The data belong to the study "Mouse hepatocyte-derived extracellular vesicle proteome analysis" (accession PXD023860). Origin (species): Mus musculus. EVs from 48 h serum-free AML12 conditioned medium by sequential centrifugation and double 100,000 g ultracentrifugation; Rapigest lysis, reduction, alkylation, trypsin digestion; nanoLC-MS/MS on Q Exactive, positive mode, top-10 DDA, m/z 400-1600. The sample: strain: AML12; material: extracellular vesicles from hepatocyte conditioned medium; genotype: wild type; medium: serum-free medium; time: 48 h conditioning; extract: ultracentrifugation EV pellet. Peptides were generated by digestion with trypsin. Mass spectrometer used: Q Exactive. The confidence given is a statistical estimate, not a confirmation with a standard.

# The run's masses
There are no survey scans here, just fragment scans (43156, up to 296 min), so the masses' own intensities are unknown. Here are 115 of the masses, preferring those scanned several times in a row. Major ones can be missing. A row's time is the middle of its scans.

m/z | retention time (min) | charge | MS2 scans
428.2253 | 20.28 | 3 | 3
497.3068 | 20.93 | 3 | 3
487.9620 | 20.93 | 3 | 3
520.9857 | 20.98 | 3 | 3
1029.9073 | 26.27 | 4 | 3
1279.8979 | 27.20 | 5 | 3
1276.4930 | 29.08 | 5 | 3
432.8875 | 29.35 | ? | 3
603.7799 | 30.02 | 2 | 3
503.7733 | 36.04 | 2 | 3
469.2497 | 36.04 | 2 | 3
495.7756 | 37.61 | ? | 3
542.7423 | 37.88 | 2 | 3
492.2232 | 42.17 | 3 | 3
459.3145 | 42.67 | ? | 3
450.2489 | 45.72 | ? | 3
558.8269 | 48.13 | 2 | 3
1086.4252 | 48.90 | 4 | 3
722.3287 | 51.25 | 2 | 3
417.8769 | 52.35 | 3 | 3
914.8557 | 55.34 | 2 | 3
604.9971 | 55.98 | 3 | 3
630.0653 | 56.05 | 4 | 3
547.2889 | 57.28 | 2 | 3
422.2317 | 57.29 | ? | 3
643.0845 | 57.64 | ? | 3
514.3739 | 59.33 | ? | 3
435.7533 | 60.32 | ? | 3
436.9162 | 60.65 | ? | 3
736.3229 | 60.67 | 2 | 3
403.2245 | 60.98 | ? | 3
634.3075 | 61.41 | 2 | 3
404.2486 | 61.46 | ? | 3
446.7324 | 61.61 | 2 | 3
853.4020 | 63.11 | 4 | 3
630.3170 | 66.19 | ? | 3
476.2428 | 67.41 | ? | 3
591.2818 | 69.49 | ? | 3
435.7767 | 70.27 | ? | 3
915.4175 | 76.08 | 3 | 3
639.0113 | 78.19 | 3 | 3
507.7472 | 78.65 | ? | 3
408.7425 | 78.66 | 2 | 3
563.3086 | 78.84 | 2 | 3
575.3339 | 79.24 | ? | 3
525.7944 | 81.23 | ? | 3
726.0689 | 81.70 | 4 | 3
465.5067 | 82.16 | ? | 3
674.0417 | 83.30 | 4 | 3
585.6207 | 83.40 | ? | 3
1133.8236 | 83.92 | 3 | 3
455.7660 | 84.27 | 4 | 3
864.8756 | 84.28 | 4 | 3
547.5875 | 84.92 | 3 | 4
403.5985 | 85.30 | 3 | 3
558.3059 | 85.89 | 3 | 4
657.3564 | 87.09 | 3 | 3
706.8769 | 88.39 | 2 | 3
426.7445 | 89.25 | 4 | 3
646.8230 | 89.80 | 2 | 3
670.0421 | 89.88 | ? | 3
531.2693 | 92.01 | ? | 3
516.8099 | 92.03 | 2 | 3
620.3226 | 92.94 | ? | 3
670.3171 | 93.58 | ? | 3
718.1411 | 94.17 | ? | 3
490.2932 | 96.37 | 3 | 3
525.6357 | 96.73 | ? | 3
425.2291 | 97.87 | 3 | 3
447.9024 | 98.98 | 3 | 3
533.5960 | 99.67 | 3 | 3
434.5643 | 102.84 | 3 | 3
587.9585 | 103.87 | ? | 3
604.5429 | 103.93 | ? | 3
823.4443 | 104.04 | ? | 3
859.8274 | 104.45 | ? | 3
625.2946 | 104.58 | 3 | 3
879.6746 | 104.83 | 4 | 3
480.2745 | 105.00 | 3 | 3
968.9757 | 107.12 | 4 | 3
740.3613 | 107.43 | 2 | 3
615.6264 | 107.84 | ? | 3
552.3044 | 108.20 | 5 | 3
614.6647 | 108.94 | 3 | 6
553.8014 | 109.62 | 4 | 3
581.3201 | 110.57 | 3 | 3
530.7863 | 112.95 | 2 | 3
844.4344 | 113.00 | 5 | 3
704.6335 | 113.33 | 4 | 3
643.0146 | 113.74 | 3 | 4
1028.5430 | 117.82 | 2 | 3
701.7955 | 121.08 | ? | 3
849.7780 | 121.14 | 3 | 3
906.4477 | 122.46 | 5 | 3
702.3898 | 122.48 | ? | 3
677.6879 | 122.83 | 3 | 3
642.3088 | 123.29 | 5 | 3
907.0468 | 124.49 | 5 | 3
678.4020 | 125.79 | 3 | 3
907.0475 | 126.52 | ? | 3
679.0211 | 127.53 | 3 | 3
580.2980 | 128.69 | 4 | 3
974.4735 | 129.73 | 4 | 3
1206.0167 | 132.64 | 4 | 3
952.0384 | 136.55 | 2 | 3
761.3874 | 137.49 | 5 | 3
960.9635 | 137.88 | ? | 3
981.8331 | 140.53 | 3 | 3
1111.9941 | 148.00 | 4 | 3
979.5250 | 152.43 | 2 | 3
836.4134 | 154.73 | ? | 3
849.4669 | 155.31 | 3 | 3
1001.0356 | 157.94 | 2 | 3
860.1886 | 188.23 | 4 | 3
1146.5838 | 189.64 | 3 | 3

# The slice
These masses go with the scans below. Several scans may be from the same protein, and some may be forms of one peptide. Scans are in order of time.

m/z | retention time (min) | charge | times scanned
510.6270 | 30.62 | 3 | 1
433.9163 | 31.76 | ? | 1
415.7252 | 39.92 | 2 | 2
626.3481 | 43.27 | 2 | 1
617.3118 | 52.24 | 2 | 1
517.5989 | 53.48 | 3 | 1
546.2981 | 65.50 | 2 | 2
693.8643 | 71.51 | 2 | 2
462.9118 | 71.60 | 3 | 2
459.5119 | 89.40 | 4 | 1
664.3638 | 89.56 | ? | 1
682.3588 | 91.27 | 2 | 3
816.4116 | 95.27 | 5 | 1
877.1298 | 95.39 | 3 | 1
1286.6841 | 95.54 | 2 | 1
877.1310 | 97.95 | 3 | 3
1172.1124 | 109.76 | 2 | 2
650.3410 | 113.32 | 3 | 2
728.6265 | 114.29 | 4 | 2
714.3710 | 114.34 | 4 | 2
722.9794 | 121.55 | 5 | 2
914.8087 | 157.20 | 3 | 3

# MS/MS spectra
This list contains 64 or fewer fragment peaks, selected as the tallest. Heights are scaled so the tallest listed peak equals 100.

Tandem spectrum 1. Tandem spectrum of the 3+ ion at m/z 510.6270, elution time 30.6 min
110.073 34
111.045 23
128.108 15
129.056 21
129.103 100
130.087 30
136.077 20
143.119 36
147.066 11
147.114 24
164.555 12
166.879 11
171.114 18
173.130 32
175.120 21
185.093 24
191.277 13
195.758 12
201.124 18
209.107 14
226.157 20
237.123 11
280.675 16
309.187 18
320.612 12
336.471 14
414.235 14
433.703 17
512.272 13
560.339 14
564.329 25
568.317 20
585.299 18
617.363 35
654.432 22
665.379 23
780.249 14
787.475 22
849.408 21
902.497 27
Assignment: VTTTPKN[Deamidated]GLGPSKTK, secure, 99%
Protein: Fibronectin (Fn1, P11276)
Peak labels: 129.10 y1-H2O; 130.09 y1-NH3; 147.11 y1; 173.13 a2; 201.12 b2; 280.68 y5²⁺; 309.19 y6²⁺; 414.24 int. KN[Deamidated]GL; 560.34 y5; 564.33 y11²⁺; 617.36 y6; 665.38 y13²⁺; 787.48 y8; 902.50 y9

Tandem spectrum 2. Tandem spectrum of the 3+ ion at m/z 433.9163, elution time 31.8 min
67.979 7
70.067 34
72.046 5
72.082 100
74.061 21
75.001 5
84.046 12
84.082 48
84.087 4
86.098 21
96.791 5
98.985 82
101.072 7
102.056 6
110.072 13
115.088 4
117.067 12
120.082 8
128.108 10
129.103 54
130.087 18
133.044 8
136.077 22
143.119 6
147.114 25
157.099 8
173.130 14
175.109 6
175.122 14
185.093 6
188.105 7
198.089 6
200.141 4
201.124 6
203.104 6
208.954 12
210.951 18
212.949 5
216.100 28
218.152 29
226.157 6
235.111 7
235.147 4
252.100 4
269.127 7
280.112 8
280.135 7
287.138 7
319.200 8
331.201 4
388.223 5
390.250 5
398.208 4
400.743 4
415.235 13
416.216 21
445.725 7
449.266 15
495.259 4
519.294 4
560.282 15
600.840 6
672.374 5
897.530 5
Relative to scan 1, the neutral mass is about 230.13 Da lighter. The peaks in common include scan 1's b2 and y1. Shifted by that mass, divided by the ion's charge: that scan's y9 to 672.37 (y7 here), y11²⁺ to 449.27 (y9²⁺ here).
Assignment: VTTTPKNGLGPSK, secure, 99%
Protein: Fibronectin (Fn1, P11276)
Peak labels: 70.07 immonium P; 72.08 immonium V; 74.06 y1²⁺; 84.08 immonium K-NH3; 86.10 immonium L/I; 129.10 y1-H2O; 130.09 y1-NH3; 147.11 y1; 157.10 y3-H2O²⁺; 173.13 a2; 201.12 b2; 331.20 y3; 388.22 y4; 400.74 y8²⁺; 449.27 y9²⁺; 600.84 y12²⁺; 672.37 y7; 897.53 y9

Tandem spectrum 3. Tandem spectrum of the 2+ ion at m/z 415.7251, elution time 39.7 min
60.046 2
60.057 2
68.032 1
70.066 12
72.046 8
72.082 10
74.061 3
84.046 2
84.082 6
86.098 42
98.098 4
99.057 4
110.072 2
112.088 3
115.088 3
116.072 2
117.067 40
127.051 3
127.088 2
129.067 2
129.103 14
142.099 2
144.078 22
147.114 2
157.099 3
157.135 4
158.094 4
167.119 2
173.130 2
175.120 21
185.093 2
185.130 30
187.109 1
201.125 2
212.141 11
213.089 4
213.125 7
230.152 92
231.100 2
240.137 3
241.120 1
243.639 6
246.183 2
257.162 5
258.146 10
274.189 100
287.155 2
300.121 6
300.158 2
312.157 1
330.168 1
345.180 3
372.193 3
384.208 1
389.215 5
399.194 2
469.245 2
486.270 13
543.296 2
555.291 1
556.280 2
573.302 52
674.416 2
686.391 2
Assignment: [Carbamidomethyl]-SISPDVR, probable, 85%
Protein: Fibronectin (Fn1, P11276)
Peak labels: 60.05 immonium S; 70.07 immonium P; 72.08 immonium V; 86.10 immonium L/I; 112.09 immonium R-NH3; 117.07 a1; 157.10 int. SP-CO; 158.09 y1-NH3; 173.13 int. IS-CO; 175.12 y1; 185.09 int. SP; 201.13 int. IS; 213.09 int. PD; 230.15 a2; 240.14 b2-H2O; 243.64 y4²⁺; 257.16 y2-NH3; 258.15 b2; 274.19 y2; 287.16 y5²⁺; 300.12 int. SPD; 312.16 int. PDV; 345.18 b3; 372.19 y3-NH3; 389.22 y3; 469.25 y4-NH3; 486.27 y4; 555.29 y5-H2O; 556.28 y5-NH3; 573.30 y5; 686.39 y6

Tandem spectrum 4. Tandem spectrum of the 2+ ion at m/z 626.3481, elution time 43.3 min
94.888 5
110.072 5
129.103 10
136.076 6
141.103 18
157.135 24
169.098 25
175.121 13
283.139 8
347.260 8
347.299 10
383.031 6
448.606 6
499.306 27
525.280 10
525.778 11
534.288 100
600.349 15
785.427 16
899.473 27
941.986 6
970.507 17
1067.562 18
Assignment: AIPANGQTPVQR, secure, 99%
Protein: Fibronectin (Fn1, P11276)
Peak labels: 141.10 int. PA-CO; 157.14 a2; 169.10 int. PA; 175.12 y1; 283.14 int. PAN; 499.31 y4; 525.28 y10-H2O²⁺; 525.78 y10-NH3²⁺; 534.29 y10²⁺; 600.35 y5; 785.43 y7; 899.47 y8; 970.51 y9; 1067.56 y10

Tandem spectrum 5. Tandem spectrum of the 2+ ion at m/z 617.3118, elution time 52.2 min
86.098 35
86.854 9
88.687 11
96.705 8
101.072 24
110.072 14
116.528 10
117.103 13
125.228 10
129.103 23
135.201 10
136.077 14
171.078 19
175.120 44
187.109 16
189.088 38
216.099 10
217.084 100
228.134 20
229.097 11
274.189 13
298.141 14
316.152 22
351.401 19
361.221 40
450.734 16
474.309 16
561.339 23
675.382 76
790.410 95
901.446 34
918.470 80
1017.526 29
Assignment: TDVQDNSISVR, secure, 99%
Protein: Fibronectin (Fn1, P11276)
Peak labels: 86.10 immonium L/I; 101.07 immonium Q; 175.12 y1; 187.11 int. SV; 189.09 a2; 217.08 b2; 228.13 int. VQ; 274.19 y2; 298.14 b3-H2O; 316.15 b3; 361.22 y3; 450.73 y8-H2O²⁺; 474.31 y4; 561.34 y5; 675.38 y6; 790.41 y7; 901.45 y8-NH3; 918.47 y8

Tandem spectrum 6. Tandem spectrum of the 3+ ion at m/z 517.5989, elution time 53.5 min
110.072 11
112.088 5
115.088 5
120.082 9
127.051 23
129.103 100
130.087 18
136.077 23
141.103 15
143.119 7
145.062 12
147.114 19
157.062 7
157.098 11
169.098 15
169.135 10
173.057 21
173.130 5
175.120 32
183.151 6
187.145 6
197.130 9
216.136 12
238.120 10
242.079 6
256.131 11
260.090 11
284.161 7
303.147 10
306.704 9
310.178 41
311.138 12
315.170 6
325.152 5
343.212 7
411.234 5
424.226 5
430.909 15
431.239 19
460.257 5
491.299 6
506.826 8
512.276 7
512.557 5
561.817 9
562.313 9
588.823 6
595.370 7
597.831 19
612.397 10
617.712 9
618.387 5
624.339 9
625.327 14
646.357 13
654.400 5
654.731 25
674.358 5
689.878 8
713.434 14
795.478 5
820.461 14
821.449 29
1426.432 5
Assignment: GDSPASSKPVSIN[Deamidated]YK, probable, 85%
Protein: Fibronectin (Fn1, P11276)
Peak labels: 129.10 y1-H2O; 130.09 y1-NH3; 136.08 immonium Y; 145.06 a2; 147.11 y1; 173.06 b2; 238.12 int. SPA-H2O; 242.08 b3-H2O; 256.13 int. SPA; 260.09 b3; 284.16 int. PVS; 310.18 y2; 411.23 y7²⁺; 431.24 y12³⁺; 512.28 int. PVSIN[Deamidated]; 562.31 y10²⁺; 588.82 y11-H2O²⁺; 597.83 y11²⁺; 625.33 y5; 646.36 y12²⁺; 689.88 y13²⁺; 821.45 y7

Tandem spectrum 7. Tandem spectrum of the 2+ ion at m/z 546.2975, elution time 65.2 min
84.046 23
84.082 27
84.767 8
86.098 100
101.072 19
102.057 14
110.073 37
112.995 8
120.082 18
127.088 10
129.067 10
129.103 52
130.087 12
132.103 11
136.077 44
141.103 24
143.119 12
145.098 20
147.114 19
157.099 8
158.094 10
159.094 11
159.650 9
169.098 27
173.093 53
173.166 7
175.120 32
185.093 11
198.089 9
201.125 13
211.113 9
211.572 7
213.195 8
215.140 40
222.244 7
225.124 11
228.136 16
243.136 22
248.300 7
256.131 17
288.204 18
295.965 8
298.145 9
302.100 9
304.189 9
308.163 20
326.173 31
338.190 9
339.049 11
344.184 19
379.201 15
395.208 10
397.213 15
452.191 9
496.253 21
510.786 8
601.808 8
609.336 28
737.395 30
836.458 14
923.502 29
Assignment: APSVQLTGYR, secure, 99%
Protein: Fibronectin (Fn1, P11276)
Peak labels: 84.05 immonium Q-NH3; 86.10 immonium L/I; 101.07 immonium Q; 136.08 immonium Y; 141.10 a2; 158.09 y1-NH3; 169.10 b2; 175.12 y1; 228.14 a3; 256.13 b3; 338.19 y2; 395.21 y3; 496.25 y4; 510.79 y9²⁺; 609.34 y5; 737.40 y6; 836.46 y7; 923.50 y8

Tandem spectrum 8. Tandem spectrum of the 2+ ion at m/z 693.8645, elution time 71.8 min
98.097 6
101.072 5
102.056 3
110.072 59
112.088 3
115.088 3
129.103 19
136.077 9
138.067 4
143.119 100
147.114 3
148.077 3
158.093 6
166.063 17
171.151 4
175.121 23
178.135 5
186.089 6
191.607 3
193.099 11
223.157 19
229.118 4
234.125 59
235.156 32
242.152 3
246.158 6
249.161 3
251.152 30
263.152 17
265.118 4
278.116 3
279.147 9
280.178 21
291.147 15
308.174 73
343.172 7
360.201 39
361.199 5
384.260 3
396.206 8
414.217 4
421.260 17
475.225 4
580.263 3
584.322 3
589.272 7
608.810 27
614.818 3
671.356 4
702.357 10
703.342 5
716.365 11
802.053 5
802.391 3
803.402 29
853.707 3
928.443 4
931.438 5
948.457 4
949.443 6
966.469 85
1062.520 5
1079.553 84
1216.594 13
Assignment: [Carbamidomethyl]-IHLYTLNDNAR, probable, 85%
Protein: Fibronectin (Fn1, P11276)
Peak labels: 110.07 immonium H; 112.09 immonium R-NH3; 136.08 immonium Y; 143.12 a1; 158.09 y1-NH3; 175.12 y1; 186.09 int. NA; 223.16 int. HL-CO; 246.16 y2; 251.15 int. HL; 265.12 int. YT; 280.18 a2; 308.17 b2; 343.17 y3-NH3; 360.20 y3; 414.22 int. HLY; 421.26 b3; 475.23 y4; 584.32 b4; 589.27 y5; 608.81 y10²⁺; 702.36 y6; 803.40 y7; 948.46 y8-H2O; 949.44 y8-NH3; 966.47 y8; 1062.52 y9-NH3; 1079.55 y9

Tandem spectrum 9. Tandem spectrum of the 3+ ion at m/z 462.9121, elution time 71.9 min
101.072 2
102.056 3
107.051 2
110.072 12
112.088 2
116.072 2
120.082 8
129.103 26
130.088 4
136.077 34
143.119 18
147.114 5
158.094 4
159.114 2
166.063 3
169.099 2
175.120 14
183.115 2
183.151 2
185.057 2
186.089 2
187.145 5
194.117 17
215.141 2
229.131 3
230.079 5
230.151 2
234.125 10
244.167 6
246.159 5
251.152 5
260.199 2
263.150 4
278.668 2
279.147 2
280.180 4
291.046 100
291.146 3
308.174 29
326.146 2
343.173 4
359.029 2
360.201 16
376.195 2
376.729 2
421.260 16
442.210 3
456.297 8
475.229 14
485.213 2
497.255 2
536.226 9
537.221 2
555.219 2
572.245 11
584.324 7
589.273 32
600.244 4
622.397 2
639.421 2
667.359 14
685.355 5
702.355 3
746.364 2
The same neutral mass as scan 8, in a different charge state and at about the same time. Shared peaks include scan 8's b3, b4, y1, y2, y3, y4, y5 and y6.
Assignment: [Carbamidomethyl]-IHLYTLNDNAR, uncertain, 55%; else IH[Carbamidomethyl]LYTLNDNAR, outside chance, 20%
Protein: Fibronectin (Fn1, P11276), if the peptide is right
Peak labels, taking the likeliest candidate: 110.07 immonium H; 112.09 immonium R-NH3; 136.08 immonium Y; 143.12 a1; 158.09 y1-NH3; 175.12 y1; 186.09 int. NA; 187.15 int. TL-CO; 215.14 int. TL; 229.13 y2-NH3; 230.08 int. ND; 246.16 y2; 251.15 int. HL; 280.18 a2; 308.17 b2; 343.17 y3-NH3; 360.20 y3; 421.26 b3; 475.23 y4; 572.25 y5-NH3; 584.32 b4; 589.27 y5; 667.36 b5-H2O; 702.36 y6

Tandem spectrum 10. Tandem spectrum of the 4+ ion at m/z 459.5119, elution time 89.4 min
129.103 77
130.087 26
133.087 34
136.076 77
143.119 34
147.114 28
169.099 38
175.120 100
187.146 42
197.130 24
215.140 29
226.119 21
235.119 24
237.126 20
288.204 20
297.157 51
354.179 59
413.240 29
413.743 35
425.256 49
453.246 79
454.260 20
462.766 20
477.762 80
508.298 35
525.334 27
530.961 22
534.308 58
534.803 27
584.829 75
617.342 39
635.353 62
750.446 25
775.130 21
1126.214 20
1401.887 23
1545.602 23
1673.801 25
Assignment: PAQGVITTLENVSPPRR, secure, 99%
Protein: Fibronectin (Fn1, P11276)
Peak labels: 169.10 b2; 175.12 y1; 187.15 int. IT-CO; 197.13 int. IT-H2O; 215.14 int. IT; 297.16 b3; 354.18 b4; 413.24 y7²⁺; 425.26 a5; 453.25 b5; 477.76 y8²⁺; 508.30 y4-NH3; 525.33 y4; 534.31 y9²⁺; 584.83 y10²⁺; 635.35 y11²⁺

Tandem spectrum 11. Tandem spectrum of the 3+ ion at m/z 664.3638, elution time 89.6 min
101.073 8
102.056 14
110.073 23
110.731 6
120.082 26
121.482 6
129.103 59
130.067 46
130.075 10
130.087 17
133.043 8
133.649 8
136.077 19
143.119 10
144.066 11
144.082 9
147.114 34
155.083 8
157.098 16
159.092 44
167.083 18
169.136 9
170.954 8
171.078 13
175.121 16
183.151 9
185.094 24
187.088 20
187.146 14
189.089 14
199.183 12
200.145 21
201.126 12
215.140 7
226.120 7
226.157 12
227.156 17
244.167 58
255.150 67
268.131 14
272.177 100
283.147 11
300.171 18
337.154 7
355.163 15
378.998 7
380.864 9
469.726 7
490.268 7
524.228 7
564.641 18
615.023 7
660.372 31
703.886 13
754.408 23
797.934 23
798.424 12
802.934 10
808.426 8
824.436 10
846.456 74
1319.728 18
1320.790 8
Assignment: WLPSTSPVTGYRVTTTPK, probable, 90%
Protein: Fibronectin (Fn1, P11276)
Peak labels: 129.10 y1-H2O; 130.09 y1-NH3; 136.08 immonium Y; 147.11 y1; 159.09 immonium W; 226.16 y2-H2O; 244.17 y2; 272.18 a2; 300.17 b2; 564.64 y16³⁺; 660.37 y12²⁺; 703.89 y13²⁺; 754.41 y14²⁺; 797.93 y15²⁺; 846.46 y16²⁺; 1319.73 y12

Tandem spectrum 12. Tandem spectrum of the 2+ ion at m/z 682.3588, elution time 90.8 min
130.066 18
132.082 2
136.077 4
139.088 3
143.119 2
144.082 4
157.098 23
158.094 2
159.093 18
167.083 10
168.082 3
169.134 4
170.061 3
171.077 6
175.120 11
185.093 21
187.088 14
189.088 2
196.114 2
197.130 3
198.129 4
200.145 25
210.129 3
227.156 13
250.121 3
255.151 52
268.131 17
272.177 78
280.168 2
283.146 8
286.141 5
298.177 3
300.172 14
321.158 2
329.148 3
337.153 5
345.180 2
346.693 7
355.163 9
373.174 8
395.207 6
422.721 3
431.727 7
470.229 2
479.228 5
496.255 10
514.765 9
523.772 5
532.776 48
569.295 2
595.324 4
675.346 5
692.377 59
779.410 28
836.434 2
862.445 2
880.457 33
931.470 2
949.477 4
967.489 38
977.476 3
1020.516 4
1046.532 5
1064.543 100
Against scan 11, the neutral mass is about 627.37 Da lighter. The peaks in common include scan 11's b2. Moved by the same mass, divided by the ion's charge: that scan's y12 to 692.38 (y6 here), y12²⁺ to 346.69 (y6²⁺ here), y16²⁺ to 532.78 (y10²⁺ here).
Assignment: WLPSTSPVTGYR, secure, 99%
Protein: Fibronectin (Fn1, P11276)
Peak labels: 136.08 immonium Y; 157.10 int. PS-CO; 158.09 y1-NH3; 159.09 immonium W; 167.08 int. PS-H2O; 169.13 int. PV-CO; 171.08 int. ST-H2O; 175.12 y1; 185.09 int. PS; 189.09 int. ST; 197.13 int. PV; 268.13 int. PST-H2O; 272.18 a2; 280.17 int. LPS-H2O; 286.14 int. PST; 298.18 int. LPS; 300.17 b2; 321.16 y2-NH3; 346.69 y6²⁺; 373.17 int. PSTS; 395.21 y3; 431.73 y8-H2O²⁺; 470.23 int. PSTSP; 479.23 y4-NH3; 496.26 y4; 523.77 y10-H2O²⁺; 532.78 y10²⁺; 569.30 int. PSTSPV; 595.32 y5; 675.35 y6-NH3; 692.38 y6; 779.41 y7; 862.45 y8-H2O; 880.46 y8; 949.48 y9-H2O; 967.49 y9; 1046.53 y10-H2O; 1064.54 y10

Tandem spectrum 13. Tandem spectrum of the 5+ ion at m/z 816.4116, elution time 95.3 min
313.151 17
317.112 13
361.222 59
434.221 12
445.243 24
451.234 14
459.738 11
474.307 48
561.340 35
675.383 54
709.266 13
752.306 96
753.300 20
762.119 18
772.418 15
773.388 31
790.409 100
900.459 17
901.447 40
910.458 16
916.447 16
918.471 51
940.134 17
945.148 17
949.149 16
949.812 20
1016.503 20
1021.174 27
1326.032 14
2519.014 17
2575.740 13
Assignment: [Carbamidomethyl]-GDSPASSKPVSINYKTEIDKPSQMQVTDVQDNSISVR, outside chance, 35%
Protein: Fibronectin (Fn1, P11276), if the peptide is right
Peak labels: 313.15 int. PSQ; 317.11 b3; 361.22 y3; 459.74 y8²⁺; 474.31 y4; 561.34 y5; 675.38 y6; 773.39 y7-NH3; 790.41 y7; 900.46 y8-H2O; 901.45 y8-NH3; 918.47 y8; 949.15 b26³⁺; 1021.17 b28³⁺

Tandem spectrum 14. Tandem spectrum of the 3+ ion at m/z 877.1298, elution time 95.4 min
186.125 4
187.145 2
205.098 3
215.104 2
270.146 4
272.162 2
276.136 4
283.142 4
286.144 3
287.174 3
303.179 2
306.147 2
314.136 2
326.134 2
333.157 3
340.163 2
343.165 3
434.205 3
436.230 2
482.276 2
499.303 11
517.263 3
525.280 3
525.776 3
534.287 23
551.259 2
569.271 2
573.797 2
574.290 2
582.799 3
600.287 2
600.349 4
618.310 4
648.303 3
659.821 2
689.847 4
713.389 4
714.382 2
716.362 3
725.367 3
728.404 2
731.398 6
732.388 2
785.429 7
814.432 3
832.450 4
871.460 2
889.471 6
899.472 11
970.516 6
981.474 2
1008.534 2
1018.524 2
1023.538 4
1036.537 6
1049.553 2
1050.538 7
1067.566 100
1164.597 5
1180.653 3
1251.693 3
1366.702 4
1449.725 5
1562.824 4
Assignment: [Carbamidomethyl]-TKTETITGFQVDAIPANGQTPVQR, uncertain, 50%; else TK[Carbamidomethyl]TETITGFQVDAIPANGQTPVQR, outside chance, 25%
Protein: Fibronectin (Fn1, P11276), if the peptide is right
Peak labels, taking the likeliest candidate: 205.10 int. GF; 215.10 int. VD; 270.15 b2-NH3; 272.16 int. ITG; 276.14 int. FQ; 283.14 int. PAN; 287.17 b2; 303.18 y2; 306.15 int. TGF; 333.16 int. GFQ; 340.16 int. PANG; 343.17 int. QVD; 434.21 int. TGFQ; 436.23 b8-H2O²⁺; 482.28 y4-NH3; 499.30 y4; 517.26 b4; 525.28 y10-H2O²⁺; 525.78 y10-NH3²⁺; 534.29 y10²⁺; 569.27 int. PANGQT; 573.80 b10-H2O²⁺; 574.29 b10-NH3²⁺; 582.80 b10²⁺; 600.35 y5; 618.31 b5; 689.85 b12²⁺; 713.39 b6-H2O; 714.38 b6-NH3; 716.36 b13-H2O²⁺; 725.37 b13²⁺; 728.40 y6; 731.40 b6; 785.43 y7; 814.43 b7-H2O; 832.45 b7; 871.46 precursor-NH3³⁺; 889.47 b8; 899.47 y8; 970.52 y9; 1018.52 b9-H2O; 1036.54 b9; 1049.55 y10-H2O; 1050.54 y10-NH3; 1067.57 y10; 1164.60 b10; 1180.65 y11; 1251.69 y12; 1366.70 y13; 1449.73 b13; 1562.82 b14

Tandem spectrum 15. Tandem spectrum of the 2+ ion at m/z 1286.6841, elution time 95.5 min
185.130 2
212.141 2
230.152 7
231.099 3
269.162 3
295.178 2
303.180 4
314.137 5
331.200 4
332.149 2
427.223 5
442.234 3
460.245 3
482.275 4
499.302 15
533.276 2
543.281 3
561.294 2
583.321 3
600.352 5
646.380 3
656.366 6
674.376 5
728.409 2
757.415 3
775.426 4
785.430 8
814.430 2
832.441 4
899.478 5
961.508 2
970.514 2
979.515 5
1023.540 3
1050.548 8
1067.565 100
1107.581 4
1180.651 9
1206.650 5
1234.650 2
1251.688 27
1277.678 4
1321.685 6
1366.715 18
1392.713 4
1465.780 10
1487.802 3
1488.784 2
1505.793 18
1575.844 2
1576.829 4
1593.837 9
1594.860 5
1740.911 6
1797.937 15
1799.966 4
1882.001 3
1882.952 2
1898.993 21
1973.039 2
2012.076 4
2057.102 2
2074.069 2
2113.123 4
Against scan 4, this peptide measures about 1320.67 Da heavier. Recurring here: scan 4's y4, y5, y7, y8, y9 and y10.
Assignment: TKTETITGFQVDAIPANGQTPVQR, secure, 99%
Protein: Fibronectin (Fn1, P11276)
Peak labels: 185.13 int. AI; 212.14 b2-H2O; 230.15 b2; 231.10 int. TE; 303.18 y2; 314.14 int. TET-H2O; 331.20 b3; 332.15 int. TET; 442.23 b4-H2O; 460.25 b4; 482.28 y4-NH3; 499.30 y4; 543.28 b5-H2O; 561.29 b5; 583.32 y5-NH3; 600.35 y5; 646.38 a6; 656.37 b6-H2O; 674.38 b6; 728.41 y6; 757.42 b7-H2O; 775.43 b7; 785.43 y7; 814.43 b8-H2O; 832.44 b8; 899.48 y8; 961.51 b9-H2O; 970.51 y9; 979.52 b9; 1050.55 y10-NH3; 1067.57 y10; 1107.58 b10; 1180.65 y11; 1206.65 b11; 1234.65 y12-NH3; 1251.69 y12; 1277.68 precursor-H2O²⁺; 1321.69 b12; 1366.72 y13; 1392.71 b13; 1465.78 y14; 1487.80 b14-H2O; 1488.78 b14-NH3; 1505.79 b14; 1575.84 y15-H2O; 1576.83 y15-NH3; 1593.84 y15; 1740.91 y16; 1797.94 y17; 1898.99 y18; 1973.04 b19; 2012.08 y19; 2074.07 b20; 2113.12 y20

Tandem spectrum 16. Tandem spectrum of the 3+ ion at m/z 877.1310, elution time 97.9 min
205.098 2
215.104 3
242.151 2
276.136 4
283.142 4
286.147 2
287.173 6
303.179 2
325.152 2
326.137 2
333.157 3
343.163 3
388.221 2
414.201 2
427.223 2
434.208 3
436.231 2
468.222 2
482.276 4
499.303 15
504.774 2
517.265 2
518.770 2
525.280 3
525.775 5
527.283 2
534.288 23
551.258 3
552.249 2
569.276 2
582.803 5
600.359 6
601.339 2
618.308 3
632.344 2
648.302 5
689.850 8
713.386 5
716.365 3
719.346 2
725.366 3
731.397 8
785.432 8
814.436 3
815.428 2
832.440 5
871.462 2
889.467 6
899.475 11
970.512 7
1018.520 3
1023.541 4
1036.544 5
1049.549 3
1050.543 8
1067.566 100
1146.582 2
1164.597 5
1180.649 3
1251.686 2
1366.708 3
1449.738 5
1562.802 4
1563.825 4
Assignment: TK[Carbamidomethyl]TETITGFQVDAIPANGQTPVQR, uncertain, 40%; else [Carbamidomethyl]-TKTETITGFQVDAIPANGQTPVQR, outside chance, 30%
Protein: Fibronectin (Fn1, P11276), if the peptide is right
Peak labels, taking the likeliest candidate: 205.10 int. GF; 215.10 int. VD; 276.14 int. FQ; 283.14 int. PAN; 287.17 b2; 303.18 y2; 333.16 int. GFQ; 343.16 int. QVD; 388.22 b3; 414.20 int. QVDA; 434.21 int. TGFQ; 436.23 b8-H2O²⁺; 468.22 int. PANGQ; 482.28 y4-NH3; 499.30 y4; 517.27 b4; 518.77 b9²⁺; 525.28 y10-H2O²⁺; 525.78 y10-NH3²⁺; 534.29 y10²⁺; 569.28 int. PANGQT; 582.80 b10²⁺; 618.31 b5; 689.85 b12²⁺; 713.39 b6-H2O; 716.37 b13-H2O²⁺; 725.37 b13²⁺; 731.40 b6; 785.43 y7; 814.44 b7-H2O; 832.44 b7; 871.46 precursor-NH3³⁺; 889.47 b8; 899.48 y8; 970.51 y9; 1018.52 b9-H2O; 1036.54 b9; 1049.55 y10-H2O; 1050.54 y10-NH3; 1067.57 y10; 1146.58 b10-H2O; 1164.60 b10; 1180.65 y11; 1251.69 y12; 1366.71 y13; 1449.74 b13; 1562.80 b14

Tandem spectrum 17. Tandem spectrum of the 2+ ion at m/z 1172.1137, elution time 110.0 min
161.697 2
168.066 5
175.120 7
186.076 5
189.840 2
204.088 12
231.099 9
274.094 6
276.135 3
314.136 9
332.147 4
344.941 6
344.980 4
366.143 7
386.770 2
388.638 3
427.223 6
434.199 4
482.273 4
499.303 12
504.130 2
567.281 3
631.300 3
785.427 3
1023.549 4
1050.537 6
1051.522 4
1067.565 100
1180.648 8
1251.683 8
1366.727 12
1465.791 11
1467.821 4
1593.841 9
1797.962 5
Against scan 15, this peptide measures about 229.14 Da lighter. The peaks in common include that scan's y7, y10, y11, y12, y13, y14, y15 and y17. Moved by the same mass: scan 15's b4 to 231.10 (b2 here), b5 to 332.15 (b3 here).
Assignment: TETITGFQVDAIPANGQTPVQR, secure, 99%
Protein: Fibronectin (Fn1, P11276)
Peak labels: 175.12 y1; 231.10 b2; 276.14 int. FQ; 314.14 b3-H2O; 332.15 b3; 427.22 b4-H2O; 482.27 y4-NH3; 499.30 y4; 785.43 y7; 1050.54 y10-NH3; 1067.57 y10; 1180.65 y11; 1251.68 y12; 1366.73 y13; 1465.79 y14; 1593.84 y15; 1797.96 y17

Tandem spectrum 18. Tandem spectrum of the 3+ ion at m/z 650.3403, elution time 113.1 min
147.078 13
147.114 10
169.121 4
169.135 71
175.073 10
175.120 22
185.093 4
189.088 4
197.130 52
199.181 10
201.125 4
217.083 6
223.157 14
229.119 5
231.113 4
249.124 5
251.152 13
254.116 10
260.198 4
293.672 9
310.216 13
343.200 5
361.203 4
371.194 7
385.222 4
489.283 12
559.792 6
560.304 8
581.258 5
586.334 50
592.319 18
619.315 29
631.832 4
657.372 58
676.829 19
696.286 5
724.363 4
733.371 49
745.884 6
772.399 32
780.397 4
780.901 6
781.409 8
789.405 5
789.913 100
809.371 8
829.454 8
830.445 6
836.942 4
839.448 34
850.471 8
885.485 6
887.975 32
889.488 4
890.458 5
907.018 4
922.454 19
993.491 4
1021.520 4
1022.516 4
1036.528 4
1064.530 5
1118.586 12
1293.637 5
Assignment: SSPVIIDASTAIDAPSNLR with a sodium ion in place of a proton (+21.982 Da) (unlocalised), probable, 90%
Protein: Fibronectin (Fn1, P11276)
Peak labels: 147.08 a2; 169.14 int. PV-CO; 175.07 b2; 175.12 y1; 185.09 int. SP; 189.09 int. ST; 197.13 int. PV; 201.13 int. ID-CO; 229.12 int. ID; 254.12 b3-H2O; 293.67 y5²⁺; 310.22 int. PVI; 343.20 a4; 371.19 b4; 385.22 y3-NH3; 489.28 y4; 586.33 y5; 592.32 y17³⁺; 657.37 y6; 676.83 y13²⁺; 724.36 y14-H2O²⁺; 733.37 y14²⁺; 772.40 y7; 780.90 y15-H2O²⁺; 781.41 y15-H2O²⁺ isotope; 789.91 y15²⁺; 830.45 y16-H2O²⁺; 839.45 y16²⁺; 885.49 y8; 887.98 y17²⁺; 993.49 b10; 1064.53 b11

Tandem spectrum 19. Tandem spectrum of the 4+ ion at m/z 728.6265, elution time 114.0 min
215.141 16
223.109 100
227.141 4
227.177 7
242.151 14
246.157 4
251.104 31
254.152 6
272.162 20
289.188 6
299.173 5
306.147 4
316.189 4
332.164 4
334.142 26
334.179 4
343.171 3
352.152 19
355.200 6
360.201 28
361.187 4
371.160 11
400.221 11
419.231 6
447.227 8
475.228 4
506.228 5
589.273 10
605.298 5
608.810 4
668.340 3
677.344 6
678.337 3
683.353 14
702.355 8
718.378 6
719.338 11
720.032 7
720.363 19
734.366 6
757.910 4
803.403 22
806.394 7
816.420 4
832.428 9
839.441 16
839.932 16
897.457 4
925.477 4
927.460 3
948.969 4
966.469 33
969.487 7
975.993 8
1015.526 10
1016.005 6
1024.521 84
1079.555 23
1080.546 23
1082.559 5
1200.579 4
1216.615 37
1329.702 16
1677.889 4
Relative to scan 8, the neutral mass is about 1524.76 Da heavier. Recurring here: that scan's y3, y4, y5, y6, y7, y8, y9 and y10²⁺.
Assignment: SYTITGLQPGTDYK[Carbamidomethyl]IHLYTLNDNAR, probable, 90%
Protein: Fibronectin (Fn1, P11276)
Peak labels: 215.14 int. TI; 223.11 a2; 242.15 int. LQ; 246.16 y2; 251.10 b2; 254.15 int. ITG-H2O; 272.16 int. ITG; 299.17 int. GLQ; 316.19 int. TIT; 334.14 b3-H2O; 343.17 y3-NH3; 352.15 b3; 360.20 y3; 371.16 int. PGTD; 400.22 int. TGLQ; 447.23 b4-H2O; 475.23 y4; 589.27 y5; 605.30 b6-H2O; 608.81 y10²⁺; 683.35 y17³⁺; 702.36 y6; 718.38 b7-H2O; 719.34 int. PGTDYK[Carbamidomethyl]; 757.91 y12²⁺; 803.40 y7; 816.42 y21³⁺; 839.44 y13²⁺; 839.93 b15-NH3²⁺; 966.47 y8; 975.99 y16²⁺; 1016.01 y17-NH3²⁺; 1024.52 y17²⁺; 1079.56 y9; 1216.62 y10; 1329.70 y11; 1677.89 y13

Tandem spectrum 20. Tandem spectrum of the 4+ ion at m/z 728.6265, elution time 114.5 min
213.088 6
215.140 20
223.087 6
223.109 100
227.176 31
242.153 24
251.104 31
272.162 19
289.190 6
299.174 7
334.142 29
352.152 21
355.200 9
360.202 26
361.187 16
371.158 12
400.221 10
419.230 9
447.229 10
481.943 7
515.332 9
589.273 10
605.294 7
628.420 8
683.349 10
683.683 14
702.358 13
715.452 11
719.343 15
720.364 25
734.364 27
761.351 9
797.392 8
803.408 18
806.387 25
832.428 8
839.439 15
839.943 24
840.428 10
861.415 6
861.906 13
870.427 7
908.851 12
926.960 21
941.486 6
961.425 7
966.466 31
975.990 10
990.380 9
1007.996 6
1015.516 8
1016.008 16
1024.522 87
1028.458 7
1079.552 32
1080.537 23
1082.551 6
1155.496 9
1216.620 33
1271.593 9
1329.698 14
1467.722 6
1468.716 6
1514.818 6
The same precursor as scan 19. The peaks in common include that scan's y8, y9, y10, y11, y13²⁺, y16²⁺, y17²⁺ and y17³⁺.
Assignment: SYTITGLQPGTDYK[Carbamidomethyl]IHLYTLNDNAR, probable, 85%
Protein: Fibronectin (Fn1, P11276)
Peak labels: 215.14 int. TI; 223.11 a2; 242.15 int. LQ; 251.10 b2; 272.16 int. ITG; 299.17 int. GLQ; 334.14 b3-H2O; 352.15 b3; 360.20 y3; 371.16 int. PGTD; 400.22 int. TGLQ; 447.23 b4-H2O; 589.27 y5; 605.29 b6-H2O; 683.35 y17³⁺; 683.68 y17³⁺ isotope; 702.36 y6; 719.34 int. PGTDYK[Carbamidomethyl]; 803.41 y7; 839.44 y13²⁺; 839.94 y13²⁺ isotope; 966.47 y8; 975.99 y16²⁺; 1015.52 y17-H2O²⁺; 1016.01 y17-NH3²⁺; 1024.52 y17²⁺; 1079.55 y9; 1216.62 y10; 1329.70 y11; 1514.82 y12

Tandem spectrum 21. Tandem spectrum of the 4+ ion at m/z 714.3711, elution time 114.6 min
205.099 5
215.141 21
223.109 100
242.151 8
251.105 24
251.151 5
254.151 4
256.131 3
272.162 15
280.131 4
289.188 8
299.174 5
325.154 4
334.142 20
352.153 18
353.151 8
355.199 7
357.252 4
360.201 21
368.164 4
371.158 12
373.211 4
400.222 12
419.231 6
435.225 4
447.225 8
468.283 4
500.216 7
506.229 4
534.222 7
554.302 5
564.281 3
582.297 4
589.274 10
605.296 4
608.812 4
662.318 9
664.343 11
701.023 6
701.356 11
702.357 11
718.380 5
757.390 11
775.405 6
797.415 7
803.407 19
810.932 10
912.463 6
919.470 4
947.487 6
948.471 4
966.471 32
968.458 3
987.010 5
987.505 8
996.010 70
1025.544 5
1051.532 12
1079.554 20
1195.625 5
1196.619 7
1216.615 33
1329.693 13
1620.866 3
Against scan 19, the neutral mass is about 57.02 Da lighter. The peaks in common include scan 19's y5, y6, y7, y8, y9, y10, y10²⁺ and y11. Shifted by that mass, divided by the ion's charge: that scan's y13 to 1620.87, y13²⁺ to 810.93, y16²⁺ to 947.49, y17²⁺ to 996.01, y17³⁺ to 664.34.
Assignment: SYTITGLQPGTDYKIHLYTLNDNAR, secure, 99%
Protein: Fibronectin (Fn1, P11276)
Peak labels: 215.14 int. TI; 223.11 a2; 242.15 int. LQ; 251.11 b2; 251.15 int. IH; 254.15 int. ITG-H2O; 256.13 int. PGT; 272.16 int. ITG; 299.17 int. GLQ; 334.14 b3-H2O; 352.15 b3; 360.20 y3; 371.16 int. PGTD; 373.21 int. TITG; 400.22 int. TGLQ; 447.23 b4-H2O; 534.22 int. PGTDY; 589.27 y5; 605.30 b6-H2O; 608.81 y10²⁺; 662.32 int. PGTDYK; 664.34 y17³⁺; 702.36 y6; 718.38 b19³⁺; 797.42 y21³⁺; 803.41 y7; 810.93 y13²⁺; 947.49 y16²⁺; 966.47 y8; 987.01 y17-H2O²⁺; 987.51 y17-NH3²⁺; 996.01 y17²⁺; 1051.53 y18-NH3²⁺; 1079.55 y9; 1195.63 y21²⁺; 1216.62 y10; 1329.69 y11; 1620.87 y13

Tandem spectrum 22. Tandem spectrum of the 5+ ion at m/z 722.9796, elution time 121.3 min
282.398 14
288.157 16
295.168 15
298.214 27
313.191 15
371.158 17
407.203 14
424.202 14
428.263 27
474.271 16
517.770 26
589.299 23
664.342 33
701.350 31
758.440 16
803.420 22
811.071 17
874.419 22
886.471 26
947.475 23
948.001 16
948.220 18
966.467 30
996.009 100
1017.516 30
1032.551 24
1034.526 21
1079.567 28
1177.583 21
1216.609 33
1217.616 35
Assignment: SISPDVRSYTITGLQPGTDYKIHLYTLNDNAR via the M+2 peak, uncertain, 60%
Protein: Fibronectin (Fn1, P11276), if the peptide is right
Peak labels: 288.16 b3; 371.16 int. PGTD; 407.20 int. RSY; 664.34 y17³⁺; 947.48 y16²⁺; 966.47 y8; 996.01 y17²⁺; 1079.57 y9; 1216.61 y10; 1217.62 y10 isotope

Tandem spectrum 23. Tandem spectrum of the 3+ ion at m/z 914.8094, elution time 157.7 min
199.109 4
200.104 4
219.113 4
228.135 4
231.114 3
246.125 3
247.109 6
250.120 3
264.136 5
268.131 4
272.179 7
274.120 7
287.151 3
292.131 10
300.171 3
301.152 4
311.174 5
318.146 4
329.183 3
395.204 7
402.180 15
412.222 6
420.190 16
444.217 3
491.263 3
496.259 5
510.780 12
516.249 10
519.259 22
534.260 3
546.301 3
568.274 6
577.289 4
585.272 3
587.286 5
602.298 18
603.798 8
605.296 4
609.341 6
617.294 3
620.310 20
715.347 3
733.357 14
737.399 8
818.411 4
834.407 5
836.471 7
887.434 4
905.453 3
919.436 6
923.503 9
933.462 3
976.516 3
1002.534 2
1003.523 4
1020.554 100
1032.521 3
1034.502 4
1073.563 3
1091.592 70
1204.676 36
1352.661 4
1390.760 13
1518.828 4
Relative to scan 7, the neutral mass is about 1650.83 Da heavier. Shared peaks include scan 7's y3, y4, y5, y6, y7, y8 and y9²⁺.
Assignment: [Carbamidomethyl]-FSQVTPTSFTAQWIAPSVQLTGYR, favoured, 75%
Protein: Fibronectin (Fn1, P11276), if the peptide is right
Peak labels: 199.11 int. TP; 200.10 int. AQ; 228.14 int. QV; 264.14 a2; 272.18 int. WI-CO; 274.12 b2-H2O; 292.13 b2; 300.17 int. WI; 301.15 int. TAQ; 311.17 int. QVT-H2O; 329.18 int. QVT; 395.20 y3; 402.18 b3-H2O; 412.22 int. PSVQ; 420.19 b3; 491.26 a4; 496.26 y4; 510.78 y9²⁺; 519.26 b4; 534.26 int. PTSFT; 546.30 y10²⁺; 602.30 b5-H2O; 605.30 int. PTSFTA; 609.34 y5; 620.31 b5; 737.40 y6; 818.41 b7; 836.47 y7; 887.43 b8-H2O; 905.45 b8; 923.50 y8; 1002.53 y9-H2O; 1003.52 y9-NH3; 1020.55 y9; 1034.50 b9-H2O; 1091.59 y10; 1204.68 y11; 1352.66 b12; 1390.76 y12; 1518.83 y13

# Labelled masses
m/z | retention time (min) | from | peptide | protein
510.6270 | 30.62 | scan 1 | VTTTPKN[Deamidated]GLGPSKTK | Fn1
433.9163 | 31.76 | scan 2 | VTTTPKNGLGPSK | Fn1
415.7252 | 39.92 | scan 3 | [Carbamidomethyl]-SISPDVR | Fn1
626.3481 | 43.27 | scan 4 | AIPANGQTPVQR | Fn1
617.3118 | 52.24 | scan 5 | TDVQDNSISVR | Fn1
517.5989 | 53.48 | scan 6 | GDSPASSKPVSIN[Deamidated]YK | Fn1
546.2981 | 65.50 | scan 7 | APSVQLTGYR | Fn1
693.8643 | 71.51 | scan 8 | [Carbamidomethyl]-IHLYTLNDNAR | Fn1
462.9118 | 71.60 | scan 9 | [Carbamidomethyl]-IHLYTLNDNAR (uncertain) | Fn1, if the peptide is right
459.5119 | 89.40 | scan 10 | PAQGVITTLENVSPPRR | Fn1
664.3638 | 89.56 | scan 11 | WLPSTSPVTGYRVTTTPK | Fn1
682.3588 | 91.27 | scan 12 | WLPSTSPVTGYR | Fn1
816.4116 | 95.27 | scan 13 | [Carbamidomethyl]-GDSPASSKPVSINYKTEIDKPSQMQVTDVQDNSISVR (only a guess) | Fn1, if the peptide is right
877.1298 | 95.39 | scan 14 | [Carbamidomethyl]-TKTETITGFQVDAIPANGQTPVQR (only a guess) | Fn1, if the peptide is right
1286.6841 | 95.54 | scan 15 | TKTETITGFQVDAIPANGQTPVQR | Fn1
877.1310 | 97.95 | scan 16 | TK[Carbamidomethyl]TETITGFQVDAIPANGQTPVQR (only a guess) | Fn1, if the peptide is right
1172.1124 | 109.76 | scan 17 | TETITGFQVDAIPANGQTPVQR | Fn1
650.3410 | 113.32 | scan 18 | SSPVIIDASTAIDAPSNLR, carrying a sodium ion in place of a proton (+21.982 Da) at an undetermined site | Fn1
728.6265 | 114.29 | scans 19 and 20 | SYTITGLQPGTDYK[Carbamidomethyl]IHLYTLNDNAR | Fn1
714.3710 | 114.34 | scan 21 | SYTITGLQPGTDYKIHLYTLNDNAR | Fn1
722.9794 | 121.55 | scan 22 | SISPDVRSYTITGLQPGTDYKIHLYTLNDNAR via the M+2 peak (uncertain) | Fn1, if the peptide is right
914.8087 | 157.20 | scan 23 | [Carbamidomethyl]-FSQVTPTSFTAQWIAPSVQLTGYR (uncertain) | Fn1, if the peptide is right

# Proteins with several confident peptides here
- Scans 1, 2, 3, 4, 5, 6, 7, 8, 10, 11, 12, 15, 17, 18, 19, 20 and 21: 15 peptides of Fibronectin (Fn1, P11276). These scans cover residues 1615-1629, 1641-1678, 1834-1843, 1893-1909 and 1926-2000 of its 2477 residues. Scans 9, 13, 14, 16, 22 and 23 may belong here too.